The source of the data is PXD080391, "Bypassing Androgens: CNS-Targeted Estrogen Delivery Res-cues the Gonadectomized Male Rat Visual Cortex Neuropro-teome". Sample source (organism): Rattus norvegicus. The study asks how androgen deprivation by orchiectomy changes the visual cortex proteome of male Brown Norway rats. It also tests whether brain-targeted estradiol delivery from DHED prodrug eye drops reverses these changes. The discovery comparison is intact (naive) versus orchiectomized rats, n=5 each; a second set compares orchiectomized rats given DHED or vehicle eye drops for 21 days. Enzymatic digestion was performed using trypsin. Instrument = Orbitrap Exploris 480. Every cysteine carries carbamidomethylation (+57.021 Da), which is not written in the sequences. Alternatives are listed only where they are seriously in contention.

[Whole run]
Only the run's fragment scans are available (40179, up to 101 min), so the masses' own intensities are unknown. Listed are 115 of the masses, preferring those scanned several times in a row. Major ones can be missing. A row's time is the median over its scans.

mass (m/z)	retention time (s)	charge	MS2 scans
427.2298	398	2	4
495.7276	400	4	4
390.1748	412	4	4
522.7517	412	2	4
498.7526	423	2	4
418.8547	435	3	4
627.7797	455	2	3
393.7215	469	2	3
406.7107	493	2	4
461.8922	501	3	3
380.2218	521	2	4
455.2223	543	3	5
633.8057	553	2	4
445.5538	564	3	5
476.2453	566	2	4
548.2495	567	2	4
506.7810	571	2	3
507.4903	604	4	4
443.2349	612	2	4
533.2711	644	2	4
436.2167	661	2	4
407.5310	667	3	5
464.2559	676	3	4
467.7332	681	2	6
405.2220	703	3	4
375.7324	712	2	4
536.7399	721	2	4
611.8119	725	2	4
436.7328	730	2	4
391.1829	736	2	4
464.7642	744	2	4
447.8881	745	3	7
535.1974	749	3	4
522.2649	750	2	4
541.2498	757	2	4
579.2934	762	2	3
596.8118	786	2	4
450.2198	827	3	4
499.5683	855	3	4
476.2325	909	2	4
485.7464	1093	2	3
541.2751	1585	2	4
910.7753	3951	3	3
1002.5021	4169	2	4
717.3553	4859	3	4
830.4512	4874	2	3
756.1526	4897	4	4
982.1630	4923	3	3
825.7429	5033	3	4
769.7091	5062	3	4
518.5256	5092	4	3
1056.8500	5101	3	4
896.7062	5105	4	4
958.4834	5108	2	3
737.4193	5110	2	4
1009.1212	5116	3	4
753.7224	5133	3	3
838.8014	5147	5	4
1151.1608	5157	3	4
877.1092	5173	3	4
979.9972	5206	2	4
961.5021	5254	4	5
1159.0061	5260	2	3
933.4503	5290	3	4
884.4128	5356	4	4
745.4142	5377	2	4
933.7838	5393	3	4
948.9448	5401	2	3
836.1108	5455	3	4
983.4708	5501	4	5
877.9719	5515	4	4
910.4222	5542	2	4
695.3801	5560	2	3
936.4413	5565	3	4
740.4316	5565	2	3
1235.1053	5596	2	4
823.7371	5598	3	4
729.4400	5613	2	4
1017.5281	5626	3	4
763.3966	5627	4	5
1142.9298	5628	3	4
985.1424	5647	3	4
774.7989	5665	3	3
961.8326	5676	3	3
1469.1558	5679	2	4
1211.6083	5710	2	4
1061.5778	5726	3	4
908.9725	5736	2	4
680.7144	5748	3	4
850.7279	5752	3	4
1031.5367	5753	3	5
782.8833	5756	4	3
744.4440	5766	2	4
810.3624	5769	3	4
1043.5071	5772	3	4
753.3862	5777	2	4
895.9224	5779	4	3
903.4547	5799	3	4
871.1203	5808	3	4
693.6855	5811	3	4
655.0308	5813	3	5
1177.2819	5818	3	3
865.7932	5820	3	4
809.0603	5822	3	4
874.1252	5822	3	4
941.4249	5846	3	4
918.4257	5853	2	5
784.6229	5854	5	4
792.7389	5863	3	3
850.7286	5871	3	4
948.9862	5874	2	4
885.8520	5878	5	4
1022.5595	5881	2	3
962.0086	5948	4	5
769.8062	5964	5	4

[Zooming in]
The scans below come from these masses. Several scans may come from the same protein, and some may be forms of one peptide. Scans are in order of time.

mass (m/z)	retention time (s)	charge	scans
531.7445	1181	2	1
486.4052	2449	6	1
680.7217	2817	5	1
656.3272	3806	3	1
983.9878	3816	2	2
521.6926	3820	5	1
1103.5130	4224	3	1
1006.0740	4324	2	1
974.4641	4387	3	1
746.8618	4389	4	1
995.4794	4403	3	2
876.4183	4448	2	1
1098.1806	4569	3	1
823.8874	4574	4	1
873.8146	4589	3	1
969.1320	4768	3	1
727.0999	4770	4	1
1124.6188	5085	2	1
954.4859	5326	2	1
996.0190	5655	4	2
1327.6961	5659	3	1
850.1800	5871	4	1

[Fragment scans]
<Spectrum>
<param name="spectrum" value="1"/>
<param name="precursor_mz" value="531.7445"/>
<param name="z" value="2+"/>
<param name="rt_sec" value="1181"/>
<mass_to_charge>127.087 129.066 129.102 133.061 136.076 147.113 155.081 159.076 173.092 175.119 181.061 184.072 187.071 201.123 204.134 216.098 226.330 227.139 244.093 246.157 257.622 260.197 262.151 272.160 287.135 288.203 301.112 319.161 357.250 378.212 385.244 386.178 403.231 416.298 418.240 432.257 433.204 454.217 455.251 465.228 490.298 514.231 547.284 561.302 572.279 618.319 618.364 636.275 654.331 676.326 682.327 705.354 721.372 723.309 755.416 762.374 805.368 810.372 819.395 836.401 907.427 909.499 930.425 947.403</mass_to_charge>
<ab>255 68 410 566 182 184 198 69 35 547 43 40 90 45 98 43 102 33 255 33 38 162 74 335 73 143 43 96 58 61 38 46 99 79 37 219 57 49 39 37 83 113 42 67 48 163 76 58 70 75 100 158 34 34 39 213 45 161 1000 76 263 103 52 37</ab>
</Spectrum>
Proposed peptides:
1) DQGGSGEGLSR: 0.99
Assignments:
m/z 175.119: y(1)
m/z 216.098: a(2)
m/z 244.093: b(2)
m/z 262.151: y(2)
m/z 301.112: b(3)
m/z 432.257: y(4)
m/z 465.228: y(10)-18^2
m/z 561.302: y(5)
m/z 618.319: y(6)
m/z 705.354: y(7)
m/z 762.374: y(8)
m/z 819.395: y(9)
m/z 930.425: y(10)-17
Looks chimeric with: DNRQPAPGHQTTLR (3+, m/z 530.94): y(2) 288.203, b(3) 386.178, y(4) 490.298, b(6) 682.327, y(6) 755.416, b(8) 836.401

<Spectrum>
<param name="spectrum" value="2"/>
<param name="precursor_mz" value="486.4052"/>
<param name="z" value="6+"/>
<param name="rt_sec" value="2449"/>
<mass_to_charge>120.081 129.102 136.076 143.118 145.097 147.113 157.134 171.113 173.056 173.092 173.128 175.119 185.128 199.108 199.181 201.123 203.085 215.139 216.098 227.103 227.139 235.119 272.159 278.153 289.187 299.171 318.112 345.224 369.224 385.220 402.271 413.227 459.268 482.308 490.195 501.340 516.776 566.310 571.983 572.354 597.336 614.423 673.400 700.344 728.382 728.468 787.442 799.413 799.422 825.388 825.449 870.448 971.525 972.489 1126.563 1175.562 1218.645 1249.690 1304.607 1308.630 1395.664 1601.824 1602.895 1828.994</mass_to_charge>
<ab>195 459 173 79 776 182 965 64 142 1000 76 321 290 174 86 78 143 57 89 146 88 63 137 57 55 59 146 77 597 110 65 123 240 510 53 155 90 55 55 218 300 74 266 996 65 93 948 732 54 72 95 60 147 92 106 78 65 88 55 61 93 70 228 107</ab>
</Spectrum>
Proposed peptides:
1) KDEGKAPHWTSASLTEAAAHPHSPEMK: 0.90
Assignments:
m/z 129.102: y(1)-18
m/z 147.113: y(1)
m/z 227.103: b(2)-17
m/z 278.153: y(2)
m/z 825.388: y(7)
m/z 1175.562: y(11)
m/z 1304.607: y(12)
m/z 1308.630: b(12)
m/z 1395.664: b(13)

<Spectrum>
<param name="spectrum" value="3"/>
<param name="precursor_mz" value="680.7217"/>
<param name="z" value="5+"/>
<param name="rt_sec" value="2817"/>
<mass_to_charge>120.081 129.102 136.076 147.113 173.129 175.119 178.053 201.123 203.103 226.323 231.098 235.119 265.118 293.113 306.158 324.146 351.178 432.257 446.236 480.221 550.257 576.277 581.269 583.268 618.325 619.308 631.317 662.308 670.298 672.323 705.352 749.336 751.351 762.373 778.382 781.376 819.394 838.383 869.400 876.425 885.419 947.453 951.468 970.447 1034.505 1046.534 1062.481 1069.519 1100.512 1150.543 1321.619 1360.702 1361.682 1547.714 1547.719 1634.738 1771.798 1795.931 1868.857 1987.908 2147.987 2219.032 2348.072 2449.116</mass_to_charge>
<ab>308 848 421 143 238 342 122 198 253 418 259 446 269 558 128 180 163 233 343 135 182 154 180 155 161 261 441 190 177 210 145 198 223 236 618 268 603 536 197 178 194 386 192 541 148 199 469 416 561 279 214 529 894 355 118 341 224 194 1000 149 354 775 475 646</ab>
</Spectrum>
Relative to scan 1, the neutral mass is about 2337.10 Da heavier. Shared peaks include scan 1's y(1), y(4), y(6), y(7), y(8) and y(9).
Proposed peptides:
1) APHWTSASLTEAAAHPHSPEMKDQGGSGEGLSR: 0.99
Assignments:
m/z 173.129: SL-28 internal
m/z 175.119: y(1)
m/z 201.123: SL internal
m/z 203.103: TE-28 internal
m/z 231.098: TE internal
m/z 235.119: PH internal
m/z 306.158: b(3)
m/z 324.146: HW internal
m/z 351.178: AAAH internal
m/z 432.257: y(4)
m/z 618.325: y(6)
m/z 705.352: y(7)
m/z 751.351: b(7)
m/z 762.373: y(8)
m/z 819.394: y(9)
m/z 838.383: b(8)
m/z 947.453: y(10)
m/z 951.468: b(9)
m/z 1034.505: b(10)-18
m/z 1062.481: y(11)
m/z 1321.619: y(13)
m/z 1547.714: y(15)
m/z 1547.719: y(30)^2
m/z 1634.738: y(16)
m/z 1771.798: y(17)
m/z 1868.857: y(18)
m/z 1987.908: y(19)-18
m/z 2147.987: y(21)
m/z 2219.032: y(22)
m/z 2348.072: y(23)
m/z 2449.116: y(24)

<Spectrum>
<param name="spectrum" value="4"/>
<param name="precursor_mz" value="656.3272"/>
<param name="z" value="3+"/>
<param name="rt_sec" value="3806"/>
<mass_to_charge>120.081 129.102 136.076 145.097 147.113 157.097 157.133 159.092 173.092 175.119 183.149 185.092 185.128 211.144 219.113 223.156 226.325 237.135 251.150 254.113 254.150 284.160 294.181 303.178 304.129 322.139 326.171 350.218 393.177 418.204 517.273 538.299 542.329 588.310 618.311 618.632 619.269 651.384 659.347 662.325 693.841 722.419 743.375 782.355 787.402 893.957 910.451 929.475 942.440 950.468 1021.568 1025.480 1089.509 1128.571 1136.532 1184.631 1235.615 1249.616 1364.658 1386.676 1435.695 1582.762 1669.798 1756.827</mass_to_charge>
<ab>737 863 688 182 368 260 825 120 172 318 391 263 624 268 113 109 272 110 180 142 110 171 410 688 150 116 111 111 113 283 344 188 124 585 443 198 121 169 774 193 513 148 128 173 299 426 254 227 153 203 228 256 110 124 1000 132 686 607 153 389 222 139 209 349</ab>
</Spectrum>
Proposed peptides:
1) LPSSFAEPLDKEETEFK: 0.99
Assignments:
m/z 120.081: imm. F
m/z 129.102: y(1)-18
m/z 147.113: y(1)
m/z 183.149: a(2)
m/z 211.144: b(2)
m/z 294.181: y(2)
m/z 304.129: SSF-18 internal
m/z 322.139: SSF internal
m/z 326.171: PLD internal
m/z 393.177: SSFA internal
m/z 618.311: y(10)^2
m/z 618.632: y(16)^3
m/z 619.269: PSSFAE internal
m/z 782.355: y(6)
m/z 910.451: y(7)
m/z 1025.480: y(8)
m/z 1235.615: y(10)
m/z 1364.658: y(11)
m/z 1435.695: y(12)
m/z 1582.762: y(13)
m/z 1669.798: y(14)
m/z 1756.827: y(15)

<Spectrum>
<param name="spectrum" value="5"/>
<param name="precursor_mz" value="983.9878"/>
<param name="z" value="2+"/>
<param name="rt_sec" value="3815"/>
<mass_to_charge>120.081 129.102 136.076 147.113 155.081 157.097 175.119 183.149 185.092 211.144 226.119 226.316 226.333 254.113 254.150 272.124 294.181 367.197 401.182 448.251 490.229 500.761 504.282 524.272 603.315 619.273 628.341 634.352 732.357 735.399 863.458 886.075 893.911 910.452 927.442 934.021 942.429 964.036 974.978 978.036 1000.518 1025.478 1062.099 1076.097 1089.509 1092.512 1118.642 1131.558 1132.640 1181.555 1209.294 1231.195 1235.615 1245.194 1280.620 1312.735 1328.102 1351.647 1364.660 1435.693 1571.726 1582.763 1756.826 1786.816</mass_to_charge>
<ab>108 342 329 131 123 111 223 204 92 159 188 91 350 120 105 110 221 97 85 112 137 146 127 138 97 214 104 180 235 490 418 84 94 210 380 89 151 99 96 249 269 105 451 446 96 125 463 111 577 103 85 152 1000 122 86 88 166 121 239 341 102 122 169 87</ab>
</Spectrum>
Same neutral mass as scan 4, in a different charge state and at about the same time. The peaks in common include that scan's y(2), y(7), y(8), y(10), y(11), y(12), y(13) and y(15).
Proposed peptides:
1) LPSSFAEPLDKEETEFK: 0.99
Assignments:
m/z 120.081: imm. F
m/z 129.102: y(1)-18
m/z 147.113: y(1)
m/z 183.149: a(2)
m/z 211.144: b(2)
m/z 254.113: PSS-18 internal
m/z 272.124: PSS internal
m/z 294.181: y(2)
m/z 367.197: b(4)-18
m/z 490.229: PSSFA internal
m/z 524.272: y(4)
m/z 603.315: b(6)
m/z 619.273: PSSFAE internal
m/z 732.357: b(7)
m/z 910.452: y(7)
m/z 927.442: y(16)^2
m/z 974.978: p-18^2
m/z 1025.478: y(8)
m/z 1235.615: y(10)
m/z 1364.660: y(11)
m/z 1435.693: y(12)
m/z 1582.763: y(13)
m/z 1756.826: y(15)

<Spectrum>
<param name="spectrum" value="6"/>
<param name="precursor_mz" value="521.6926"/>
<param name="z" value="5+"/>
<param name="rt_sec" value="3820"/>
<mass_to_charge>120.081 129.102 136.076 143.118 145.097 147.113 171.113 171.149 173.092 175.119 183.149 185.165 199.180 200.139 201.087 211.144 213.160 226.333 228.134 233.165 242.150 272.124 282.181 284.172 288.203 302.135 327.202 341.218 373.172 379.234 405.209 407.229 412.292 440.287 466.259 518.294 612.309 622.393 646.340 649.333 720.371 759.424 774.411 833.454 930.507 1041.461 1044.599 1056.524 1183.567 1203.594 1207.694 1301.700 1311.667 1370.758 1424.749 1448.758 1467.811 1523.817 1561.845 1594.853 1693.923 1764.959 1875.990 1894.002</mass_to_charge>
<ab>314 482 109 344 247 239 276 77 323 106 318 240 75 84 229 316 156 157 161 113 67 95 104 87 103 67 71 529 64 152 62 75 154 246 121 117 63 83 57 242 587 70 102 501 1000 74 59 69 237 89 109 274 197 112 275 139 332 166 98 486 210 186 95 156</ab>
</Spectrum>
Proposed peptides:
1) IVQVVTAEAVAVLKGEQEKEAQHK: 0.99
Assignments:
m/z 129.102: y(1)-18
m/z 147.113: y(1)
m/z 185.165: a(2)
m/z 213.160: b(2)
m/z 242.150: AVA internal
m/z 272.124: AEA internal
m/z 284.172: y(2)
m/z 302.135: TAE internal
m/z 327.202: VQV internal
m/z 341.218: b(3)
m/z 373.172: TAEA internal
m/z 412.292: a(4)
m/z 440.287: b(4)
m/z 612.309: y(5)
m/z 622.393: b(6)-18
m/z 1183.567: y(10)
m/z 1311.667: y(11)
m/z 1424.749: y(12)
m/z 1523.817: y(13)
m/z 1594.853: y(14)
m/z 1693.923: y(15)
m/z 1764.959: y(16)
m/z 1875.990: y(17)-18
m/z 1894.002: y(17)

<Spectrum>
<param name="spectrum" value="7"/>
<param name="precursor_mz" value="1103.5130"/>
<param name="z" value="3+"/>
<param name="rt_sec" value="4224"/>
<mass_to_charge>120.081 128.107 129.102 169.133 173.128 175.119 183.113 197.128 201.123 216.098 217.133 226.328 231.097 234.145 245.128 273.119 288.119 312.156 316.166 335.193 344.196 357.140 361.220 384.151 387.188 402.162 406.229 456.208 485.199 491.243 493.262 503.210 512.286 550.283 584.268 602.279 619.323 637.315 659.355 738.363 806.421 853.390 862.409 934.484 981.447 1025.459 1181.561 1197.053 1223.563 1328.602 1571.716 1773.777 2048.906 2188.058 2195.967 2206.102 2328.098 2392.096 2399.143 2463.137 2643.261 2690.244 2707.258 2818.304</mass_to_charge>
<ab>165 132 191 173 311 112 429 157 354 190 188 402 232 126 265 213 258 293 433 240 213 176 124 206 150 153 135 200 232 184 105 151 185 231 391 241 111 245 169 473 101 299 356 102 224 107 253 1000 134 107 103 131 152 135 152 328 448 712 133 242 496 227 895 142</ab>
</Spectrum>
Proposed peptides:
1) VTEGSQPFAPVFFQSDDKM(ox)SLQDTSGSATSK: 0.99
Assignments:
m/z 120.081: imm. F
m/z 129.102: y(1)-18
m/z 169.133: PV-28 internal
m/z 173.128: a(2)
m/z 183.113: b(2)-18
m/z 197.128: PV internal
m/z 201.123: b(2)
m/z 216.098: SQ internal
m/z 217.133: PF-28 internal
m/z 231.097: TE internal
m/z 234.145: y(2)
m/z 245.128: PF internal
m/z 273.119: GSQ internal
m/z 288.119: TEG internal
m/z 312.156: b(3)-18
m/z 316.166: PFA internal
m/z 335.193: y(3)
m/z 344.196: PVF internal
m/z 387.188: b(4)
m/z 402.162: EGSQ internal
m/z 406.229: y(4)
m/z 456.208: b(5)-18
m/z 493.262: y(5)
m/z 512.286: PFAPV internal
m/z 550.283: y(6)
m/z 584.268: b(6)-18
m/z 602.279: b(6)
m/z 619.323: PVFFQ internal
m/z 637.315: y(7)
m/z 659.355: PFAPVF internal
m/z 738.363: y(8)
m/z 853.390: y(9)
m/z 981.447: y(10)
m/z 1181.561: y(12)
m/z 1223.563: y(23)-17^2
m/z 1328.602: y(13)
m/z 1571.716: y(15)
m/z 1773.777: y(17)
m/z 2048.906: y(19)
m/z 2195.967: y(20)
m/z 2328.098: b(21)
m/z 2392.096: y(22)
m/z 2399.143: y(23)-64
m/z 2463.137: y(23)
m/z 2643.261: y(25)-64
m/z 2690.244: y(25)-17
m/z 2707.258: y(25)
m/z 2818.304: y(26)-17

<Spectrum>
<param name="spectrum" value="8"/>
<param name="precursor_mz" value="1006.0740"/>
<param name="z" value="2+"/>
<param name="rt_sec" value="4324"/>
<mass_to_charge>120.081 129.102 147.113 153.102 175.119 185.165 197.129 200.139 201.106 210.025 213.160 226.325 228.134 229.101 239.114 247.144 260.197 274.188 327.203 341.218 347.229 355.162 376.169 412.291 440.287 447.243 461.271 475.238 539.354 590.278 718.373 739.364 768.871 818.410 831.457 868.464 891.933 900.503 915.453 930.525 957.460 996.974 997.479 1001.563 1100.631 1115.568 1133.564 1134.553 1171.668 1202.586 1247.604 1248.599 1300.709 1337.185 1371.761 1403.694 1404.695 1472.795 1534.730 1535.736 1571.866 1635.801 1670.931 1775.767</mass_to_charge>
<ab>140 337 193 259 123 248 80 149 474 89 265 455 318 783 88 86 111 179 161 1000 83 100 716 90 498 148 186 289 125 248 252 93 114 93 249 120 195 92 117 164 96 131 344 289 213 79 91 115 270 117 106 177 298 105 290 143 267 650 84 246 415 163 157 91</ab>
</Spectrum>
Compared with scan 6, the neutral mass is about 593.29 Da lighter. Shared peaks include that scan's b(2), b(3), b(4) and y(1). Moved by the same mass: scan 6's y(10) to 590.278 (y(5) here), y(11) to 718.373 (y(6) here), y(12) to 831.457 (y(7) here), y(13) to 930.525 (y(8) here), y(14) to 1001.563 (y(9) here).
Proposed peptides:
1) IVQVVTAEAVAVLKGEQEK: 0.99
Assignments:
m/z 129.102: y(1)-18
m/z 147.113: y(1)
m/z 185.165: a(2)
m/z 200.139: VQ-28 internal
m/z 213.160: b(2)
m/z 228.134: VQ internal
m/z 327.203: VQV internal
m/z 341.218: b(3)
m/z 412.291: a(4)
m/z 440.287: b(4)
m/z 539.354: b(5)
m/z 590.278: y(5)
m/z 718.373: y(6)
m/z 831.457: y(7)
m/z 930.525: y(8)
m/z 1001.563: y(9)
m/z 1100.631: y(10)
m/z 1171.668: y(11)
m/z 1300.709: y(12)
m/z 1472.795: y(14)
m/z 1571.866: y(15)
m/z 1670.931: y(16)

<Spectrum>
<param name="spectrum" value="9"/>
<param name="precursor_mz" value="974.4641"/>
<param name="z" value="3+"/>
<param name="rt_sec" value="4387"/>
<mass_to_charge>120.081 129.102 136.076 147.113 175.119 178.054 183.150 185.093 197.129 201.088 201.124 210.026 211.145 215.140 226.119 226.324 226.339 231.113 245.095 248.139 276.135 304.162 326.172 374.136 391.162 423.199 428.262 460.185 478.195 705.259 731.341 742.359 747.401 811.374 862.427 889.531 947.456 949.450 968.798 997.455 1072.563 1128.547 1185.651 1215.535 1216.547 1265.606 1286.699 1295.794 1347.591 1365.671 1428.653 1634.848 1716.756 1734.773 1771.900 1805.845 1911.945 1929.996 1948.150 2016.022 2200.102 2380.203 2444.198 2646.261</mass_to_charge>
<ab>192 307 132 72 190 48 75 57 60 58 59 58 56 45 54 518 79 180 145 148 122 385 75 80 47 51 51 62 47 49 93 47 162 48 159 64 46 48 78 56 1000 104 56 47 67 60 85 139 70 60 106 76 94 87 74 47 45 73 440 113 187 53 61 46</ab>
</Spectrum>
Proposed peptides:
1) QFDSPM(ox)PSPFHGGSFTLPLDTVKDER: 0.99
Assignments:
m/z 120.081: imm. F
m/z 175.119: y(1)
m/z 183.150: LP-28 internal
m/z 185.093: SP internal
m/z 197.129: TL-18 internal
m/z 201.124: TV internal
m/z 211.145: LP internal
m/z 215.140: TL internal
m/z 245.095: PM(ox) internal
m/z 248.139: a(2)
m/z 276.135: b(2)
m/z 304.162: y(2)
m/z 326.172: PLD internal
m/z 374.136: b(3)-17
m/z 391.162: b(3)
m/z 423.199: y(7)-17^2
m/z 460.185: b(4)-18
m/z 478.195: b(4)
m/z 705.259: b(6)-17
m/z 747.401: y(6)
m/z 862.427: y(7)
m/z 968.798: p-17^3
m/z 1072.563: y(9)
m/z 1185.651: y(10)
m/z 1286.699: y(11)
m/z 1634.848: y(15)
m/z 1771.900: y(16)
m/z 2016.022: y(18)
m/z 2200.102: y(20)
m/z 2380.203: y(22)-64
m/z 2444.198: y(22)
m/z 2646.261: y(24)

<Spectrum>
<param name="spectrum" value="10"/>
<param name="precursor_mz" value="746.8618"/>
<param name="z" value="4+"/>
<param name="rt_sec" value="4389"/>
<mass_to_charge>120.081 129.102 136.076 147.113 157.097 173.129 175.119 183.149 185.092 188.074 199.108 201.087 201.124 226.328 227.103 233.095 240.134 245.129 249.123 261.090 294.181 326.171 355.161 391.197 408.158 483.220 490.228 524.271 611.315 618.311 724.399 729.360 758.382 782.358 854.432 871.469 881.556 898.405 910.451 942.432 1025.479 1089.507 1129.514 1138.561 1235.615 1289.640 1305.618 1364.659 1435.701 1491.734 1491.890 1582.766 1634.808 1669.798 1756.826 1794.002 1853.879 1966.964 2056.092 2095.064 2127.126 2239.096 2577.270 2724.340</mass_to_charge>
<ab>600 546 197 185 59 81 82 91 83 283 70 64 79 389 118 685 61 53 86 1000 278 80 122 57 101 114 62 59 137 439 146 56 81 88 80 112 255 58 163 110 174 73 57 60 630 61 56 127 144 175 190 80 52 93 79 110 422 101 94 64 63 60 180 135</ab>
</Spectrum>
Compared with scan 5, the neutral mass is about 1017.46 Da heavier. Shared peaks include scan 5's y(4), y(7), y(8), y(10), y(11), y(12), y(13) and y(15).
Proposed peptides:
1) MEFPEQQKLPSSFAEPLDKEETEFK: 0.99
Assignments:
m/z 120.081: imm. F
m/z 129.102: y(1)-18
m/z 147.113: y(1)
m/z 157.097: PS-28 internal
m/z 185.092: PS internal
m/z 199.108: PE-28 internal
m/z 201.087: AE internal
m/z 227.103: PE internal
m/z 233.095: a(2)
m/z 245.129: FP internal
m/z 261.090: b(2)
m/z 294.181: y(2)
m/z 326.171: PLD internal
m/z 355.161: PEQ internal
m/z 408.158: b(3)
m/z 483.220: PEQQ internal
m/z 490.228: PSSFA internal
m/z 524.271: y(4)
m/z 611.315: PEQQK internal
m/z 618.311: y(10)^2
m/z 724.399: PEQQKL internal
m/z 782.358: y(6)
m/z 910.451: y(7)
m/z 1025.479: y(8)
m/z 1138.561: y(9)
m/z 1235.615: y(10)
m/z 1364.659: y(11)
m/z 1435.701: y(12)
m/z 1582.766: y(13)
m/z 1669.798: y(14)
m/z 1756.826: y(15)
m/z 1853.879: y(16)
m/z 1966.964: y(17)
m/z 2095.064: y(18)
m/z 2577.270: y(22)
m/z 2724.340: y(23)

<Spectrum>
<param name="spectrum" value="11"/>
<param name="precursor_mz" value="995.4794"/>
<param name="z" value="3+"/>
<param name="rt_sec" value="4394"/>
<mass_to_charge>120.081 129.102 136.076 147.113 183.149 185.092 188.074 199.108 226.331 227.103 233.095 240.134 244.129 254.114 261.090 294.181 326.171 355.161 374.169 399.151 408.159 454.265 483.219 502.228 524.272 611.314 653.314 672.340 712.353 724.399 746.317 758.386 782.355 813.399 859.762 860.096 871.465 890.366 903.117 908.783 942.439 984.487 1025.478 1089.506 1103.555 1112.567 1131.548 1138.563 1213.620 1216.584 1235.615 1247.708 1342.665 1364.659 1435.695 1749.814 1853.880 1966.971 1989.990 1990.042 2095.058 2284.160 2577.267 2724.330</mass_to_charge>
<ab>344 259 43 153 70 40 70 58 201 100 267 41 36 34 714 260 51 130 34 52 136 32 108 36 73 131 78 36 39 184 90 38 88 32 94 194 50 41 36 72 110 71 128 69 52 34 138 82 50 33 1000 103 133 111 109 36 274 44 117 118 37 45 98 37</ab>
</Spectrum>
The same neutral mass as scan 10, in a different charge state and at about the same time. Shared peaks include that scan's y(10), y(11), y(12), y(16), y(17), y(18), y(22) and y(23).
Proposed peptides:
1) MEFPEQQKLPSSFAEPLDKEETEFK: 0.99
Assignments:
m/z 120.081: imm. F
m/z 129.102: y(1)-18
m/z 147.113: y(1)
m/z 185.092: PS internal
m/z 199.108: PE-28 internal
m/z 227.103: PE internal
m/z 233.095: a(2)
m/z 244.129: DK internal
m/z 261.090: b(2)
m/z 294.181: y(2)
m/z 326.171: PLD internal
m/z 355.161: PEQ internal
m/z 374.169: EFP internal
m/z 408.159: b(3)
m/z 454.265: PLDK internal
m/z 483.219: PEQQ internal
m/z 502.228: FPEQ internal
m/z 524.272: y(4)
m/z 611.314: PEQQK internal
m/z 653.314: y(5)
m/z 712.353: PLDKEE internal
m/z 724.399: PEQQKL internal
m/z 782.355: y(6)
m/z 859.762: y(22)^3
m/z 860.096: y(22)^3+i
m/z 890.366: b(7)
m/z 908.783: y(23)^3
m/z 1025.478: y(8)
m/z 1103.555: y(19)-17^2
m/z 1131.548: b(9)
m/z 1138.563: y(9)
m/z 1235.615: y(10)
m/z 1364.659: y(11)
m/z 1435.695: y(12)
m/z 1749.814: b(15)
m/z 1853.880: y(16)
m/z 1966.971: y(17)
m/z 2095.058: y(18)
m/z 2577.267: y(22)
m/z 2724.330: y(23)

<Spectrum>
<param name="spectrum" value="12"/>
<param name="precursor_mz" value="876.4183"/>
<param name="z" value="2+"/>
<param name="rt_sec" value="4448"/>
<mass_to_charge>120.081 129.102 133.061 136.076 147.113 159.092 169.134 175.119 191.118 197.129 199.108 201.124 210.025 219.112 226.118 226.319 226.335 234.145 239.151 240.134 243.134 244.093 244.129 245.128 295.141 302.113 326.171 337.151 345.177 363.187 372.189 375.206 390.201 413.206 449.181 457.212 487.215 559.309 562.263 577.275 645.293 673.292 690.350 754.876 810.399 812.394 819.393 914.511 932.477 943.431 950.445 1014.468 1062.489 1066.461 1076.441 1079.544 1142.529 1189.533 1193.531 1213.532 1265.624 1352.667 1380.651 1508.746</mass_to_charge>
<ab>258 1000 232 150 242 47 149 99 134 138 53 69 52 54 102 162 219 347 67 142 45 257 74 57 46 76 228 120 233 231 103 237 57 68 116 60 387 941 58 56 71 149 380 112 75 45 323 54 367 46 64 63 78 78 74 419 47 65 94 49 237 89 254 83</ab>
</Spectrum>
Proposed peptides:
1) DQKDWFIEMPVESK: 0.99
Assignments:
m/z 120.081: imm. F
m/z 129.102: y(1)-18
m/z 147.113: y(1)
m/z 159.092: imm. W
m/z 169.134: PV-28 internal
m/z 197.129: PV internal
m/z 234.145: y(2)
m/z 243.134: IE internal
m/z 244.093: b(2)
m/z 244.129: KD internal
m/z 302.113: DW internal
m/z 326.171: PVE internal
m/z 345.177: y(3)-18
m/z 363.187: y(3)
m/z 372.189: b(3)
m/z 390.201: FIE internal
m/z 413.206: PVES internal
m/z 449.181: DWF internal
m/z 457.212: EMPV internal
m/z 487.215: b(4)
m/z 559.309: y(5)
m/z 562.263: DWFI internal
m/z 577.275: KDWF internal
m/z 673.292: b(5)
m/z 690.350: y(6)
m/z 754.876: y(12)^2
m/z 810.399: y(13)-17^2
m/z 819.393: y(7)
m/z 932.477: y(8)
m/z 1062.489: b(8)
m/z 1079.544: y(9)
m/z 1193.531: b(9)
m/z 1265.624: y(10)
m/z 1380.651: y(11)
m/z 1508.746: y(12)

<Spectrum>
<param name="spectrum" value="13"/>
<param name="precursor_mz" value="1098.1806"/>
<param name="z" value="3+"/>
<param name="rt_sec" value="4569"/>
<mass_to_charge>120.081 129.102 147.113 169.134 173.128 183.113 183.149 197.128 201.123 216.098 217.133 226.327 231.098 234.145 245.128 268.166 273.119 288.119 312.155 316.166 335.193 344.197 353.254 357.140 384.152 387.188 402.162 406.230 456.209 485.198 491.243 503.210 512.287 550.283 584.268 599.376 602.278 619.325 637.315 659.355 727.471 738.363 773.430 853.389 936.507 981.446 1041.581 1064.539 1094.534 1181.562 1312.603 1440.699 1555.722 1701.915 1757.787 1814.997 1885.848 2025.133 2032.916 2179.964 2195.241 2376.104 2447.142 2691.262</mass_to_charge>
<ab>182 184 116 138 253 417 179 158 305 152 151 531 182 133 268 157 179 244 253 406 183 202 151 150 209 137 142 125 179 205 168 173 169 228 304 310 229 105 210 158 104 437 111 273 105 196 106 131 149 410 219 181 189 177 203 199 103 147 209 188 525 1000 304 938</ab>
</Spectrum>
Compared with scan 7, the neutral mass is about 16.00 Da lighter. Recurring here: that scan's y(3), y(4), y(6), y(7), y(8), y(9), y(10) and y(12). Shifted by that mass: scan 7's y(13) to 1312.603, y(15) to 1555.722, y(17) to 1757.787, y(19) to 2032.916, y(20) to 2179.964.
Proposed peptides:
1) VTEGSQPFAPVFFQSDDKMSLQDTSGSATSK: 0.99
Assignments:
m/z 120.081: imm. F
m/z 129.102: y(1)-18
m/z 147.113: y(1)
m/z 169.134: PV-28 internal
m/z 173.128: a(2)
m/z 183.113: b(2)-18
m/z 197.128: PV internal
m/z 201.123: b(2)
m/z 216.098: SQ internal
m/z 217.133: PF-28 internal
m/z 231.098: TE internal
m/z 234.145: y(2)
m/z 245.128: PF internal
m/z 268.166: APV internal
m/z 273.119: GSQ internal
m/z 288.119: TEG internal
m/z 312.155: b(3)-18
m/z 316.166: PFA internal
m/z 335.193: y(3)
m/z 344.197: PVF internal
m/z 387.188: b(4)
m/z 402.162: EGSQ internal
m/z 406.230: y(4)
m/z 456.209: b(5)-18
m/z 512.287: PFAPV internal
m/z 550.283: y(6)
m/z 584.268: b(6)-18
m/z 602.278: b(6)
m/z 619.325: PVFFQ internal
m/z 637.315: y(7)
m/z 659.355: PFAPVF internal
m/z 738.363: y(8)
m/z 853.389: y(9)
m/z 981.446: y(10)
m/z 1094.534: y(11)
m/z 1181.562: y(12)
m/z 1312.603: y(13)
m/z 1440.699: y(14)
m/z 1555.722: y(15)
m/z 1757.787: y(17)
m/z 1885.848: y(18)
m/z 2032.916: y(19)
m/z 2179.964: y(20)
m/z 2376.104: y(22)
m/z 2447.142: y(23)
m/z 2691.262: y(25)

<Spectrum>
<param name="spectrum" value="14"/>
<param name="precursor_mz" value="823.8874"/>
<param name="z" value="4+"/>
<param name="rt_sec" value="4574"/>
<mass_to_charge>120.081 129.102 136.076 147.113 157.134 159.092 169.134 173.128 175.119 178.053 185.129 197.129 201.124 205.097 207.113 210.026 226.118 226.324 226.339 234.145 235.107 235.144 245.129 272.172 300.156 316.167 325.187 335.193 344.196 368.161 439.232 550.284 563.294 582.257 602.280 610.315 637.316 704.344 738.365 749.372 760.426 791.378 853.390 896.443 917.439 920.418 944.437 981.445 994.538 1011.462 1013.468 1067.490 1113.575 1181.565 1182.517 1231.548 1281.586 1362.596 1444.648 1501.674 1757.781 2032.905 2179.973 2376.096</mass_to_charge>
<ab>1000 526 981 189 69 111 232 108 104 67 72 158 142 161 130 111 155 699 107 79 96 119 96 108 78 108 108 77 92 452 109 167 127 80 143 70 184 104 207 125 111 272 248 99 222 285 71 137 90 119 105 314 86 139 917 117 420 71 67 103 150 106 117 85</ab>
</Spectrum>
Same neutral mass as scan 13, in a different charge state and at about the same time. Shared peaks include scan 13's y(8), y(9), y(10), y(12), y(17), y(19), y(20) and y(22).
Proposed peptides:
1) VTEGSQPFAPVFFQSDDKMSLQDTSGSATSK: 0.99
Assignments:
m/z 120.081: imm. F
m/z 129.102: y(1)-18
m/z 147.113: y(1)
m/z 159.092: y(3)-18^2
m/z 173.128: a(2)
m/z 201.124: b(2)
m/z 234.145: y(2)
m/z 316.167: PFA internal
m/z 335.193: y(3)
m/z 344.196: PVF internal
m/z 550.284: y(6)
m/z 602.280: b(6)
m/z 637.316: y(7)
m/z 738.365: y(8)
m/z 853.390: y(9)
m/z 917.439: b(9)
m/z 981.445: y(10)
m/z 1181.565: y(12)
m/z 1757.781: y(17)
m/z 2032.905: y(19)
m/z 2179.973: y(20)
m/z 2376.096: y(22)
Looks chimeric with: FGYVDFESAEDLEK (2+, m/z 824.87): b(2) 205.097, b(3) 368.161, b(5) 582.257, y(6) 704.344, y(7) 791.378, y(8) 920.418, y(9) 1067.490, y(10) 1182.517, y(11) 1281.586, y(12) 1444.648, y(13) 1501.674

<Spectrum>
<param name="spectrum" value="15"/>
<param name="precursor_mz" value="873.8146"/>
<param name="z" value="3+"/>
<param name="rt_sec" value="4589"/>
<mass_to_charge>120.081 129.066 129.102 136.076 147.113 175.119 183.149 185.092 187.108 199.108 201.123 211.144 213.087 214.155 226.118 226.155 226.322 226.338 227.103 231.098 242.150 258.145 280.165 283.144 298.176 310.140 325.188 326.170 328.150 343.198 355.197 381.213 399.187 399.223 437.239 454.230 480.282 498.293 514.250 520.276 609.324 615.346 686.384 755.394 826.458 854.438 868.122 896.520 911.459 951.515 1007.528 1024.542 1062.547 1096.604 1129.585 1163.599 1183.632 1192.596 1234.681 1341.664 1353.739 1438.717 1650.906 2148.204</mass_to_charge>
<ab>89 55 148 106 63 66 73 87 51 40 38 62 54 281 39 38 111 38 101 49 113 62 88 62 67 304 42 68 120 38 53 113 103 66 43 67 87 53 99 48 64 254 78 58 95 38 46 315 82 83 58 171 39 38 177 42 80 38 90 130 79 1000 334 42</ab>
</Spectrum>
Proposed peptides:
1) QITEPSITVPSIGLSAEPLAPKDQK: 0.90
Assignments:
m/z 129.102: y(1)-18
m/z 147.113: y(1)
m/z 214.155: a(2)
m/z 242.150: b(2)
m/z 258.145: y(2)-17
m/z 280.165: PSI-18 internal
m/z 298.176: PSI internal
m/z 310.140: TEP-18 internal
m/z 325.188: b(3)-18
m/z 326.170: b(3)-17
m/z 328.150: TEP internal
m/z 343.198: b(3)
m/z 355.197: PSIG internal
m/z 399.223: PSIT internal
m/z 454.230: b(4)-18
m/z 498.293: PSITV internal
m/z 615.346: y(5)
m/z 686.384: y(6)
m/z 896.520: y(8)
m/z 951.515: b(9)-18
m/z 1096.604: y(10)
m/z 1183.632: y(11)
m/z 1353.739: y(13)
m/z 1650.906: y(16)
m/z 2148.204: y(21)

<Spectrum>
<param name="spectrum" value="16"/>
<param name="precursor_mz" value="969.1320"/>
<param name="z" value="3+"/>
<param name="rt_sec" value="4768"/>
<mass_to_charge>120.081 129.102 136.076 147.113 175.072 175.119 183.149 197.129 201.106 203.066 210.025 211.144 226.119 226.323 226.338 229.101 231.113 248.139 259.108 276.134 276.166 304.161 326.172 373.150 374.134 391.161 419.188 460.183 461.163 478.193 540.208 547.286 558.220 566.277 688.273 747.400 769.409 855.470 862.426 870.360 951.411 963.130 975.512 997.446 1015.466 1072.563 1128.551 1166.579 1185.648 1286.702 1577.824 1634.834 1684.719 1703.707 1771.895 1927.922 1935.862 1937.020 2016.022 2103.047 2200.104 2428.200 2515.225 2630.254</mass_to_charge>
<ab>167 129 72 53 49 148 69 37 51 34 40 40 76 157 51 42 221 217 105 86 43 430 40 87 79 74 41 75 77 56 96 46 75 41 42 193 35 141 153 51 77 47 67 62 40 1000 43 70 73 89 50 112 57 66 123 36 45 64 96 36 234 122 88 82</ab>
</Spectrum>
Against scan 9, the neutral mass is about 16.00 Da lighter. Shared peaks include that scan's y(7), y(9), y(10), y(11), y(15), y(16), y(18) and y(20). Shifted by that mass: that scan's y(22) to 2428.200, y(24) to 2630.254.
Proposed peptides:
1) QFDSPMPSPFHGGSFTLPLDTVKDER: 0.99
Assignments:
m/z 120.081: imm. F
m/z 175.072: DS-28 internal
m/z 175.119: y(1)
m/z 183.149: LP-28 internal
m/z 201.106: PM-28 internal
m/z 203.066: DS internal
m/z 211.144: LP internal
m/z 229.101: PM internal
m/z 248.139: a(2)
m/z 259.108: b(2)-17
m/z 276.134: b(2)
m/z 304.161: y(2)
m/z 326.172: PLD internal
m/z 373.150: b(3)-18
m/z 374.134: b(3)-17
m/z 391.161: b(3)
m/z 419.188: y(3)
m/z 460.183: b(4)-18
m/z 461.163: b(4)-17
m/z 478.193: b(4)
m/z 547.286: y(4)
m/z 558.220: b(5)-17
m/z 688.273: b(6)-18
m/z 747.400: y(6)
m/z 862.426: y(7)
m/z 963.130: p-18^3
m/z 975.512: y(8)
m/z 1072.563: y(9)
m/z 1185.648: y(10)
m/z 1286.702: y(11)
m/z 1577.824: y(14)
m/z 1634.834: y(15)
m/z 1703.707: b(16)-17
m/z 1771.895: y(16)
m/z 2016.022: y(18)
m/z 2103.047: y(19)
m/z 2200.104: y(20)
m/z 2428.200: y(22)
m/z 2515.225: y(23)
m/z 2630.254: y(24)

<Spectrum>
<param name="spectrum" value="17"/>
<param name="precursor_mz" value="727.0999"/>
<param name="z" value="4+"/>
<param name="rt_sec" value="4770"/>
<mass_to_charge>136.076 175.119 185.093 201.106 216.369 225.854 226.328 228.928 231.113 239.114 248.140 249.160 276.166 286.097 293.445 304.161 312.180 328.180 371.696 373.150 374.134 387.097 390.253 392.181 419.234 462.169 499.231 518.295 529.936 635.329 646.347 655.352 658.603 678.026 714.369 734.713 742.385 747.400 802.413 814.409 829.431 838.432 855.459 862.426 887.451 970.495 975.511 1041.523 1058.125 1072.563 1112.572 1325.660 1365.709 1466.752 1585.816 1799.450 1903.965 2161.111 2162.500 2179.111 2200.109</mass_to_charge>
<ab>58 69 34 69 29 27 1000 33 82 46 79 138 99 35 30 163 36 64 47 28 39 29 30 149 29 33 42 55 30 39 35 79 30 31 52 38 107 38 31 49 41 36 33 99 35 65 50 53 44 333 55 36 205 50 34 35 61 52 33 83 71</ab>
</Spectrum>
Same neutral mass as scan 16, at another charge and at about the same time. Recurring here: scan 16's y(1), y(2), y(6), y(7), y(8), y(9) and y(20).
Proposed peptides:
1) QFDSPMPSPFHGGSFTLPLDTVKDER: 0.90
Assignments:
m/z 175.119: y(1)
m/z 248.140: a(2)
m/z 304.161: y(2)
m/z 373.150: b(3)-18
m/z 374.134: b(3)-17
m/z 646.347: y(5)
m/z 747.400: y(6)
m/z 862.426: y(7)
m/z 975.511: y(8)
m/z 1072.563: y(9)
m/z 2200.109: y(20)

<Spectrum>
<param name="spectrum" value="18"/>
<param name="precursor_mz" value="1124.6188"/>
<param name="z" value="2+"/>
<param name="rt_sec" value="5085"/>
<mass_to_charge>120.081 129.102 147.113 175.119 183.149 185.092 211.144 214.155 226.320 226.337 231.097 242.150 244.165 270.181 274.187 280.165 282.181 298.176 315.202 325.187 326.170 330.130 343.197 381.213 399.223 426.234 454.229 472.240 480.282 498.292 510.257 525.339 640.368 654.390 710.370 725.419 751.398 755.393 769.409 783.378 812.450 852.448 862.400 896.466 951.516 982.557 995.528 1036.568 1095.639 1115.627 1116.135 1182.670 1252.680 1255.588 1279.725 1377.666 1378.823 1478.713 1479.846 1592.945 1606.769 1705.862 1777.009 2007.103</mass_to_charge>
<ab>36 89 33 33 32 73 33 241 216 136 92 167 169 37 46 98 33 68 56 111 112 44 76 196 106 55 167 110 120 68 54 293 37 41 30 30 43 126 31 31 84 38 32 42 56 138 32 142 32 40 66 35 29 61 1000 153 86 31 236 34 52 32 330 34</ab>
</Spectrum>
Relative to scan 15, the neutral mass is about 371.20 Da lighter. The peaks in common include scan 15's b(2), b(3) and y(1). Shifted by that mass: scan 15's y(10) to 725.419 (y(7) here), y(11) to 812.450 (y(8) here), y(13) to 982.557 (y(10) here), y(16) to 1279.725 (y(13) here), y(21) to 1777.009 (y(18) here).
Proposed peptides:
1) QITEPSITVPSIGLSAEPLAPK: 0.90
Assignments:
m/z 129.102: y(1)-18
m/z 147.113: y(1)
m/z 183.149: PL-28 internal
m/z 185.092: PS internal
m/z 211.144: PL internal
m/z 214.155: a(2)
m/z 231.097: TE internal
m/z 242.150: b(2)
m/z 244.165: y(2)
m/z 282.181: PLA internal
m/z 298.176: y(3)-17
m/z 315.202: y(3)
m/z 325.187: b(3)-18
m/z 326.170: b(3)-17
m/z 343.197: b(3)
m/z 399.223: PSIT internal
m/z 454.229: b(4)-18
m/z 472.240: b(4)
m/z 498.292: PSITV internal
m/z 525.339: y(5)
m/z 640.368: y(13)^2
m/z 725.419: y(7)
m/z 751.398: b(7)-18
m/z 769.409: b(7)
m/z 812.450: y(8)
m/z 852.448: b(8)-18
m/z 951.516: b(9)-18
m/z 982.557: y(10)
m/z 1095.639: y(11)
m/z 1115.627: p-18^2
m/z 1116.135: p-18^2+i
m/z 1182.670: y(12)
m/z 1279.725: y(13)
m/z 1479.846: y(15)
m/z 1777.009: y(18)
m/z 2007.103: y(20)

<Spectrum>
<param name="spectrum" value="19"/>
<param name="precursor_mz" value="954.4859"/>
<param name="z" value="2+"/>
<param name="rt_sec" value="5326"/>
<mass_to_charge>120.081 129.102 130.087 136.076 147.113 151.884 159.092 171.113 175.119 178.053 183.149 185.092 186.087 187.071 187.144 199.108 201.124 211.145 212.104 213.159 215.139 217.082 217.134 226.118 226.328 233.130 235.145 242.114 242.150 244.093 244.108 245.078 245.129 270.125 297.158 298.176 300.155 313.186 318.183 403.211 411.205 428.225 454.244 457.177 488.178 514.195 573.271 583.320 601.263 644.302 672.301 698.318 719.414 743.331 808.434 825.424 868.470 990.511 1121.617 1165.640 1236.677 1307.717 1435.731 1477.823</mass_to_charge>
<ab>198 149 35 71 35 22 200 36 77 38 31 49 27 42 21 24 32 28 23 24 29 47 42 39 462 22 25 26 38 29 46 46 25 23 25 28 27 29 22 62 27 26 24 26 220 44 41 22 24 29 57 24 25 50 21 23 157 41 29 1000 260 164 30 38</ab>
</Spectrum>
Proposed peptides:
1) DEWGLAAPISPGPLTPMR: 0.99
Assignments:
m/z 159.092: imm. W
m/z 171.113: GL internal
m/z 175.119: y(1)
m/z 183.149: PI-28 internal
m/z 185.092: SP internal
m/z 187.144: LT-28 internal
m/z 199.108: TP internal
m/z 201.124: IS internal
m/z 211.145: PI internal
m/z 215.139: LT internal
m/z 217.082: a(2)
m/z 242.114: SPG internal
m/z 242.150: GLA internal
m/z 244.108: WG internal
m/z 245.078: b(2)
m/z 298.176: PIS internal
m/z 313.186: GLAA internal
m/z 403.211: y(3)
m/z 488.178: b(4)
m/z 573.271: a(5)
m/z 583.320: y(11)^2
m/z 601.263: b(5)
m/z 644.302: a(6)
m/z 672.301: b(6)
m/z 743.331: b(7)
m/z 868.470: y(8)
m/z 1165.640: y(11)
m/z 1236.677: y(12)
m/z 1307.717: y(13)
m/z 1477.823: y(15)

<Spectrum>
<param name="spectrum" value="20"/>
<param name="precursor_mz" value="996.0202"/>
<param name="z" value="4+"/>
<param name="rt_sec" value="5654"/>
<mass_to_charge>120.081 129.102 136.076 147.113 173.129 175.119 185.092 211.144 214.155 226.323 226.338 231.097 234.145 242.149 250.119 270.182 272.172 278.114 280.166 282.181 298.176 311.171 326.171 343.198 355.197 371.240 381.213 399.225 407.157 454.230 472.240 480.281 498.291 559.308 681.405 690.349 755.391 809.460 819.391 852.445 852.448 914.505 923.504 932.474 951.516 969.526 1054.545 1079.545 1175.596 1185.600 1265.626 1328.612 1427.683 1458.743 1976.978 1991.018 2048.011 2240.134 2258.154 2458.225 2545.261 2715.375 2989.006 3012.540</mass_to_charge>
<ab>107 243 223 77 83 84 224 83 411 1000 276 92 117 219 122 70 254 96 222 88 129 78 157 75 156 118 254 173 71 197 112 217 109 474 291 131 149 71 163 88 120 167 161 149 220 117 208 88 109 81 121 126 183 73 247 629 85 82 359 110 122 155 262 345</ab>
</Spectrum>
Compared with scan 15, this peptide measures about 1361.63 Da heavier. Recurring here: that scan's b(2), b(3) and y(1). Shifted by that mass: scan 15's y(5) to 1976.978 (y(16) here), y(6) to 2048.011 (y(17) here), y(8) to 2258.154 (y(19) here), y(10) to 2458.225 (y(21) here), y(11) to 2545.261 (y(22) here).
Proposed peptides:
1) QITEPSITVPSIGLSAEPLAPKDQKDWFIEMPVESK: 0.98
Assignments:
m/z 120.081: imm. F
m/z 129.102: y(1)-18
m/z 147.113: y(1)
m/z 214.155: a(2)
m/z 234.145: y(2)
m/z 242.149: b(2)
m/z 280.166: PSI-18 internal
m/z 282.181: PLA internal
m/z 298.176: PSI internal
m/z 326.171: b(3)-17
m/z 343.198: b(3)
m/z 355.197: PSIG internal
m/z 399.225: PSIT internal
m/z 454.230: b(4)-18
m/z 472.240: b(4)
m/z 498.291: PSITV internal
m/z 559.308: y(5)
m/z 690.349: y(6)
m/z 819.391: y(7)
m/z 852.445: b(8)-18
m/z 932.474: y(8)
m/z 951.516: b(9)-18
m/z 969.526: b(9)
m/z 1079.545: y(9)
m/z 1265.626: y(10)
m/z 1976.978: y(16)
m/z 2048.011: y(17)
m/z 2240.134: y(19)-18
m/z 2258.154: y(19)
m/z 2458.225: y(21)
m/z 2545.261: y(22)
m/z 2715.375: y(24)
m/z 3012.540: y(27)

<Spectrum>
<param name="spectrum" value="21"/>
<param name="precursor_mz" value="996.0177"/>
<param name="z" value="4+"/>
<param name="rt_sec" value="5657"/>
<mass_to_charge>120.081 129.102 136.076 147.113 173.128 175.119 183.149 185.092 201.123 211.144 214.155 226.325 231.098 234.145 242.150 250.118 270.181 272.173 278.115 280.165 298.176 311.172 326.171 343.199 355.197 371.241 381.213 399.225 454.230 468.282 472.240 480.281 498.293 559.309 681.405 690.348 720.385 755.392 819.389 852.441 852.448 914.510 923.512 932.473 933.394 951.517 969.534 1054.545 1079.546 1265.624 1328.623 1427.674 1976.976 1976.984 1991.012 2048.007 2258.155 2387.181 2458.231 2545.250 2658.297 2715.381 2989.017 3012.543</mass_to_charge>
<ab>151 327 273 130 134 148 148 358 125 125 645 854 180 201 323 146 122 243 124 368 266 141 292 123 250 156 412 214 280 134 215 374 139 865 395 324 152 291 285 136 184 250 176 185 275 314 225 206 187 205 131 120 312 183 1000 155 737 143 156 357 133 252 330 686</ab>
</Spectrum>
The same precursor as scan 20 and at about the same time. Recurring here: scan 20's y(10), y(16), y(17), y(19), y(21), y(22), y(24) and y(27).
Proposed peptides:
1) QITEPSITVPSIGLSAEPLAPKDQKDWFIEMPVESK: 0.98
Assignments:
m/z 120.081: imm. F
m/z 129.102: y(1)-18
m/z 147.113: y(1)
m/z 173.128: SI-28 internal
m/z 183.149: PL-28 internal
m/z 185.092: PS internal
m/z 201.123: SI internal
m/z 211.144: PL internal
m/z 214.155: a(2)
m/z 231.098: TE internal
m/z 234.145: y(2)
m/z 242.150: b(2)
m/z 280.165: PSI-18 internal
m/z 298.176: PSI internal
m/z 326.171: b(3)-17
m/z 343.199: b(3)
m/z 355.197: PSIG internal
m/z 399.225: PSIT internal
m/z 454.230: b(4)-18
m/z 468.282: PSIGL internal
m/z 472.240: b(4)
m/z 498.293: PSITV internal
m/z 559.309: y(5)
m/z 690.348: y(6)
m/z 819.389: y(7)
m/z 852.448: b(8)-18
m/z 932.473: y(8)
m/z 951.517: b(9)-18
m/z 969.534: b(9)
m/z 1079.546: y(9)
m/z 1265.624: y(10)
m/z 1976.976: y(16)
m/z 2048.007: y(17)
m/z 2258.155: y(19)
m/z 2387.181: y(20)
m/z 2458.231: y(21)
m/z 2545.250: y(22)
m/z 2715.381: y(24)
m/z 3012.543: y(27)

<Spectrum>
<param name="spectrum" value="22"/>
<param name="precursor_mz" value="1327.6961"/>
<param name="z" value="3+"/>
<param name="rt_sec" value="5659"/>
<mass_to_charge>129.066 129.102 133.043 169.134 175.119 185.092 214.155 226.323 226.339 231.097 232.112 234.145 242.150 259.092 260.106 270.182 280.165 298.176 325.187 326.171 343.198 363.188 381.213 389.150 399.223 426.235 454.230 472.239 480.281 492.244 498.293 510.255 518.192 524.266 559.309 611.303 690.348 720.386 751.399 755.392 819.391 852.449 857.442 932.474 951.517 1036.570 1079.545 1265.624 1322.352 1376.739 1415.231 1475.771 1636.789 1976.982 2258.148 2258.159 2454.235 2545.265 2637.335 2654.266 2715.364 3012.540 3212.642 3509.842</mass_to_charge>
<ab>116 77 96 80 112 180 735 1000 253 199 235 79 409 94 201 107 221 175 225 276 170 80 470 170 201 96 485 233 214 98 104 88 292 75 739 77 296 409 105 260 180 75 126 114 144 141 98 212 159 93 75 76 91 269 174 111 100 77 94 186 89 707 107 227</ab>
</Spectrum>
The same neutral mass as scan 20, at another charge and at about the same time. The peaks in common include that scan's y(8), y(9), y(10), y(16), y(19), y(22), y(24) and y(27).
Proposed peptides:
1) QITEPSITVPSIGLSAEPLAPKDQKDWFIEMPVESK: 0.99
Assignments:
m/z 129.102: y(1)-18
m/z 185.092: PS internal
m/z 214.155: a(2)
m/z 231.097: TE internal
m/z 234.145: y(2)
m/z 242.150: b(2)
m/z 280.165: PSI-18 internal
m/z 298.176: PSI internal
m/z 325.187: b(3)-18
m/z 326.171: b(3)-17
m/z 343.198: b(3)
m/z 363.188: y(3)
m/z 399.223: PSIT internal
m/z 454.230: b(4)-18
m/z 472.239: b(4)
m/z 498.293: PSITV internal
m/z 559.309: y(5)
m/z 690.348: y(6)
m/z 751.399: b(7)-18
m/z 819.391: y(7)
m/z 852.449: b(8)-18
m/z 932.474: y(8)
m/z 951.517: b(9)-18
m/z 1079.545: y(9)
m/z 1265.624: y(10)
m/z 1636.789: y(13)
m/z 1976.982: y(16)
m/z 2258.148: y(19)
m/z 2545.265: y(22)
m/z 2715.364: y(24)
m/z 3012.540: y(27)
m/z 3212.642: y(29)
m/z 3509.842: y(32)
Looks chimeric with: CVEELPEWNFDGSSTFQSEGSNSDM(ox)YLHPVAMFR (3+, m/z 1328.23): y(1) 175.119, b(2) 260.106, b(3) 389.150, b(4) 518.192, y(4) 524.266, y(6) 720.386, y(7) 857.442

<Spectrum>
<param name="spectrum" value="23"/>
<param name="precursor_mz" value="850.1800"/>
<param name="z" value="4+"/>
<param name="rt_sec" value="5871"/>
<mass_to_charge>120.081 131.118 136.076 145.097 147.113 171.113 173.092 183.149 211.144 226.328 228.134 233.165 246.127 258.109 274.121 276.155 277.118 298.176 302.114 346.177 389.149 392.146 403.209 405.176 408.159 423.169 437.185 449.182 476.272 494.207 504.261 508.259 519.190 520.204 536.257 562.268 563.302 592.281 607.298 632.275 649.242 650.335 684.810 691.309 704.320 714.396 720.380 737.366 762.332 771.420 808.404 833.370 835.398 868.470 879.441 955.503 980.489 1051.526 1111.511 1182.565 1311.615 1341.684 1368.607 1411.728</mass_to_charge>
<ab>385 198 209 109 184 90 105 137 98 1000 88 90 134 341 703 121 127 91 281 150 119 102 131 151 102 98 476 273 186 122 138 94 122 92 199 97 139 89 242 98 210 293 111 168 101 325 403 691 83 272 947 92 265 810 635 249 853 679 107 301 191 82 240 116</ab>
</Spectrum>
Proposed peptides:
1) DWFIEMPVESKKDEWGLAAPISPGPLTPMR: 0.90
Assignments:
m/z 120.081: imm. F
m/z 274.121: a(2)
m/z 298.176: PIS internal
m/z 302.114: b(2)
m/z 403.209: y(3)
m/z 449.182: b(3)
m/z 504.261: y(4)
m/z 562.268: b(4)
m/z 691.309: b(5)
m/z 714.396: y(6)
m/z 771.420: y(7)
m/z 868.470: y(8)
m/z 955.503: y(9)
Looks chimeric with: LCYVALDFEQEMATAASSSSLEK (3+, m/z 850.73): y(1) 147.113, y(2) 276.155, b(3) 437.185, y(4) 476.272, b(4) 536.257, y(5) 563.302, y(6) 650.335, b(6) 720.380, y(7) 737.366, y(8) 808.404, b(7) 835.398, y(9) 879.441, y(10) 980.489, y(11) 1051.526, b(9) 1111.511, y(12) 1182.565, y(13) 1311.615, b(11) 1368.607

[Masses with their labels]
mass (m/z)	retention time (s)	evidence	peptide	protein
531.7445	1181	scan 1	DQGGSGEGLSR	Map2
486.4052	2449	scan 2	KDEGKAPHWTSASLTEAAAHPHSPEMK	Map2
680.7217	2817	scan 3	APHWTSASLTEAAAHPHSPEMKDQGGSGEGLSR	Map2
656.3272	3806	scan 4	LPSSFAEPLDKEETEFK	Map2
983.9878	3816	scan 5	LPSSFAEPLDKEETEFK	Map2
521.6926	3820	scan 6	IVQVVTAEAVAVLKGEQEKEAQHK	Map2
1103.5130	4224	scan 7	VTEGSQPFAPVFFQSDDKM(ox)SLQDTSGSATSK	Map2
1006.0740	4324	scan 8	IVQVVTAEAVAVLKGEQEK	Map2
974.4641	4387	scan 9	QFDSPM(ox)PSPFHGGSFTLPLDTVKDER	Map2
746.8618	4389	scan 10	MEFPEQQKLPSSFAEPLDKEETEFK	Map2
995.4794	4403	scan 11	MEFPEQQKLPSSFAEPLDKEETEFK	Map2
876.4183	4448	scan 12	DQKDWFIEMPVESK	Map2
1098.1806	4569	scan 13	VTEGSQPFAPVFFQSDDKMSLQDTSGSATSK	Map2
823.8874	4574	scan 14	VTEGSQPFAPVFFQSDDKMSLQDTSGSATSK	Map2
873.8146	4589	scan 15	QITEPSITVPSIGLSAEPLAPKDQK	Map2
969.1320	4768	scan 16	QFDSPMPSPFHGGSFTLPLDTVKDER	Map2
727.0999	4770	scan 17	QFDSPMPSPFHGGSFTLPLDTVKDER	Map2
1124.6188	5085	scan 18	QITEPSITVPSIGLSAEPLAPK	Map2
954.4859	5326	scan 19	DEWGLAAPISPGPLTPMR	Map2
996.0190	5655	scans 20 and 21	QITEPSITVPSIGLSAEPLAPKDQKDWFIEMPVESK	Map2
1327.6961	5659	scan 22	QITEPSITVPSIGLSAEPLAPKDQKDWFIEMPVESK	Map2
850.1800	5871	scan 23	DWFIEMPVESKKDEWGLAAPISPGPLTPMR	Map2

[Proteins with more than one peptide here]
- Scans 1, 2, 3, 4, 5, 6, 7, 8, 9, 10, 11, 12, 13, 14, 15, 16, 17, 18, 19, 20, 21, 22 and 23: 15 peptides of Microtubule-associated protein 2 (Map2, P15146). These scans cover residues 6-43, 94-117, 159-183, 239-293 and 308-364 of its 1861 residues.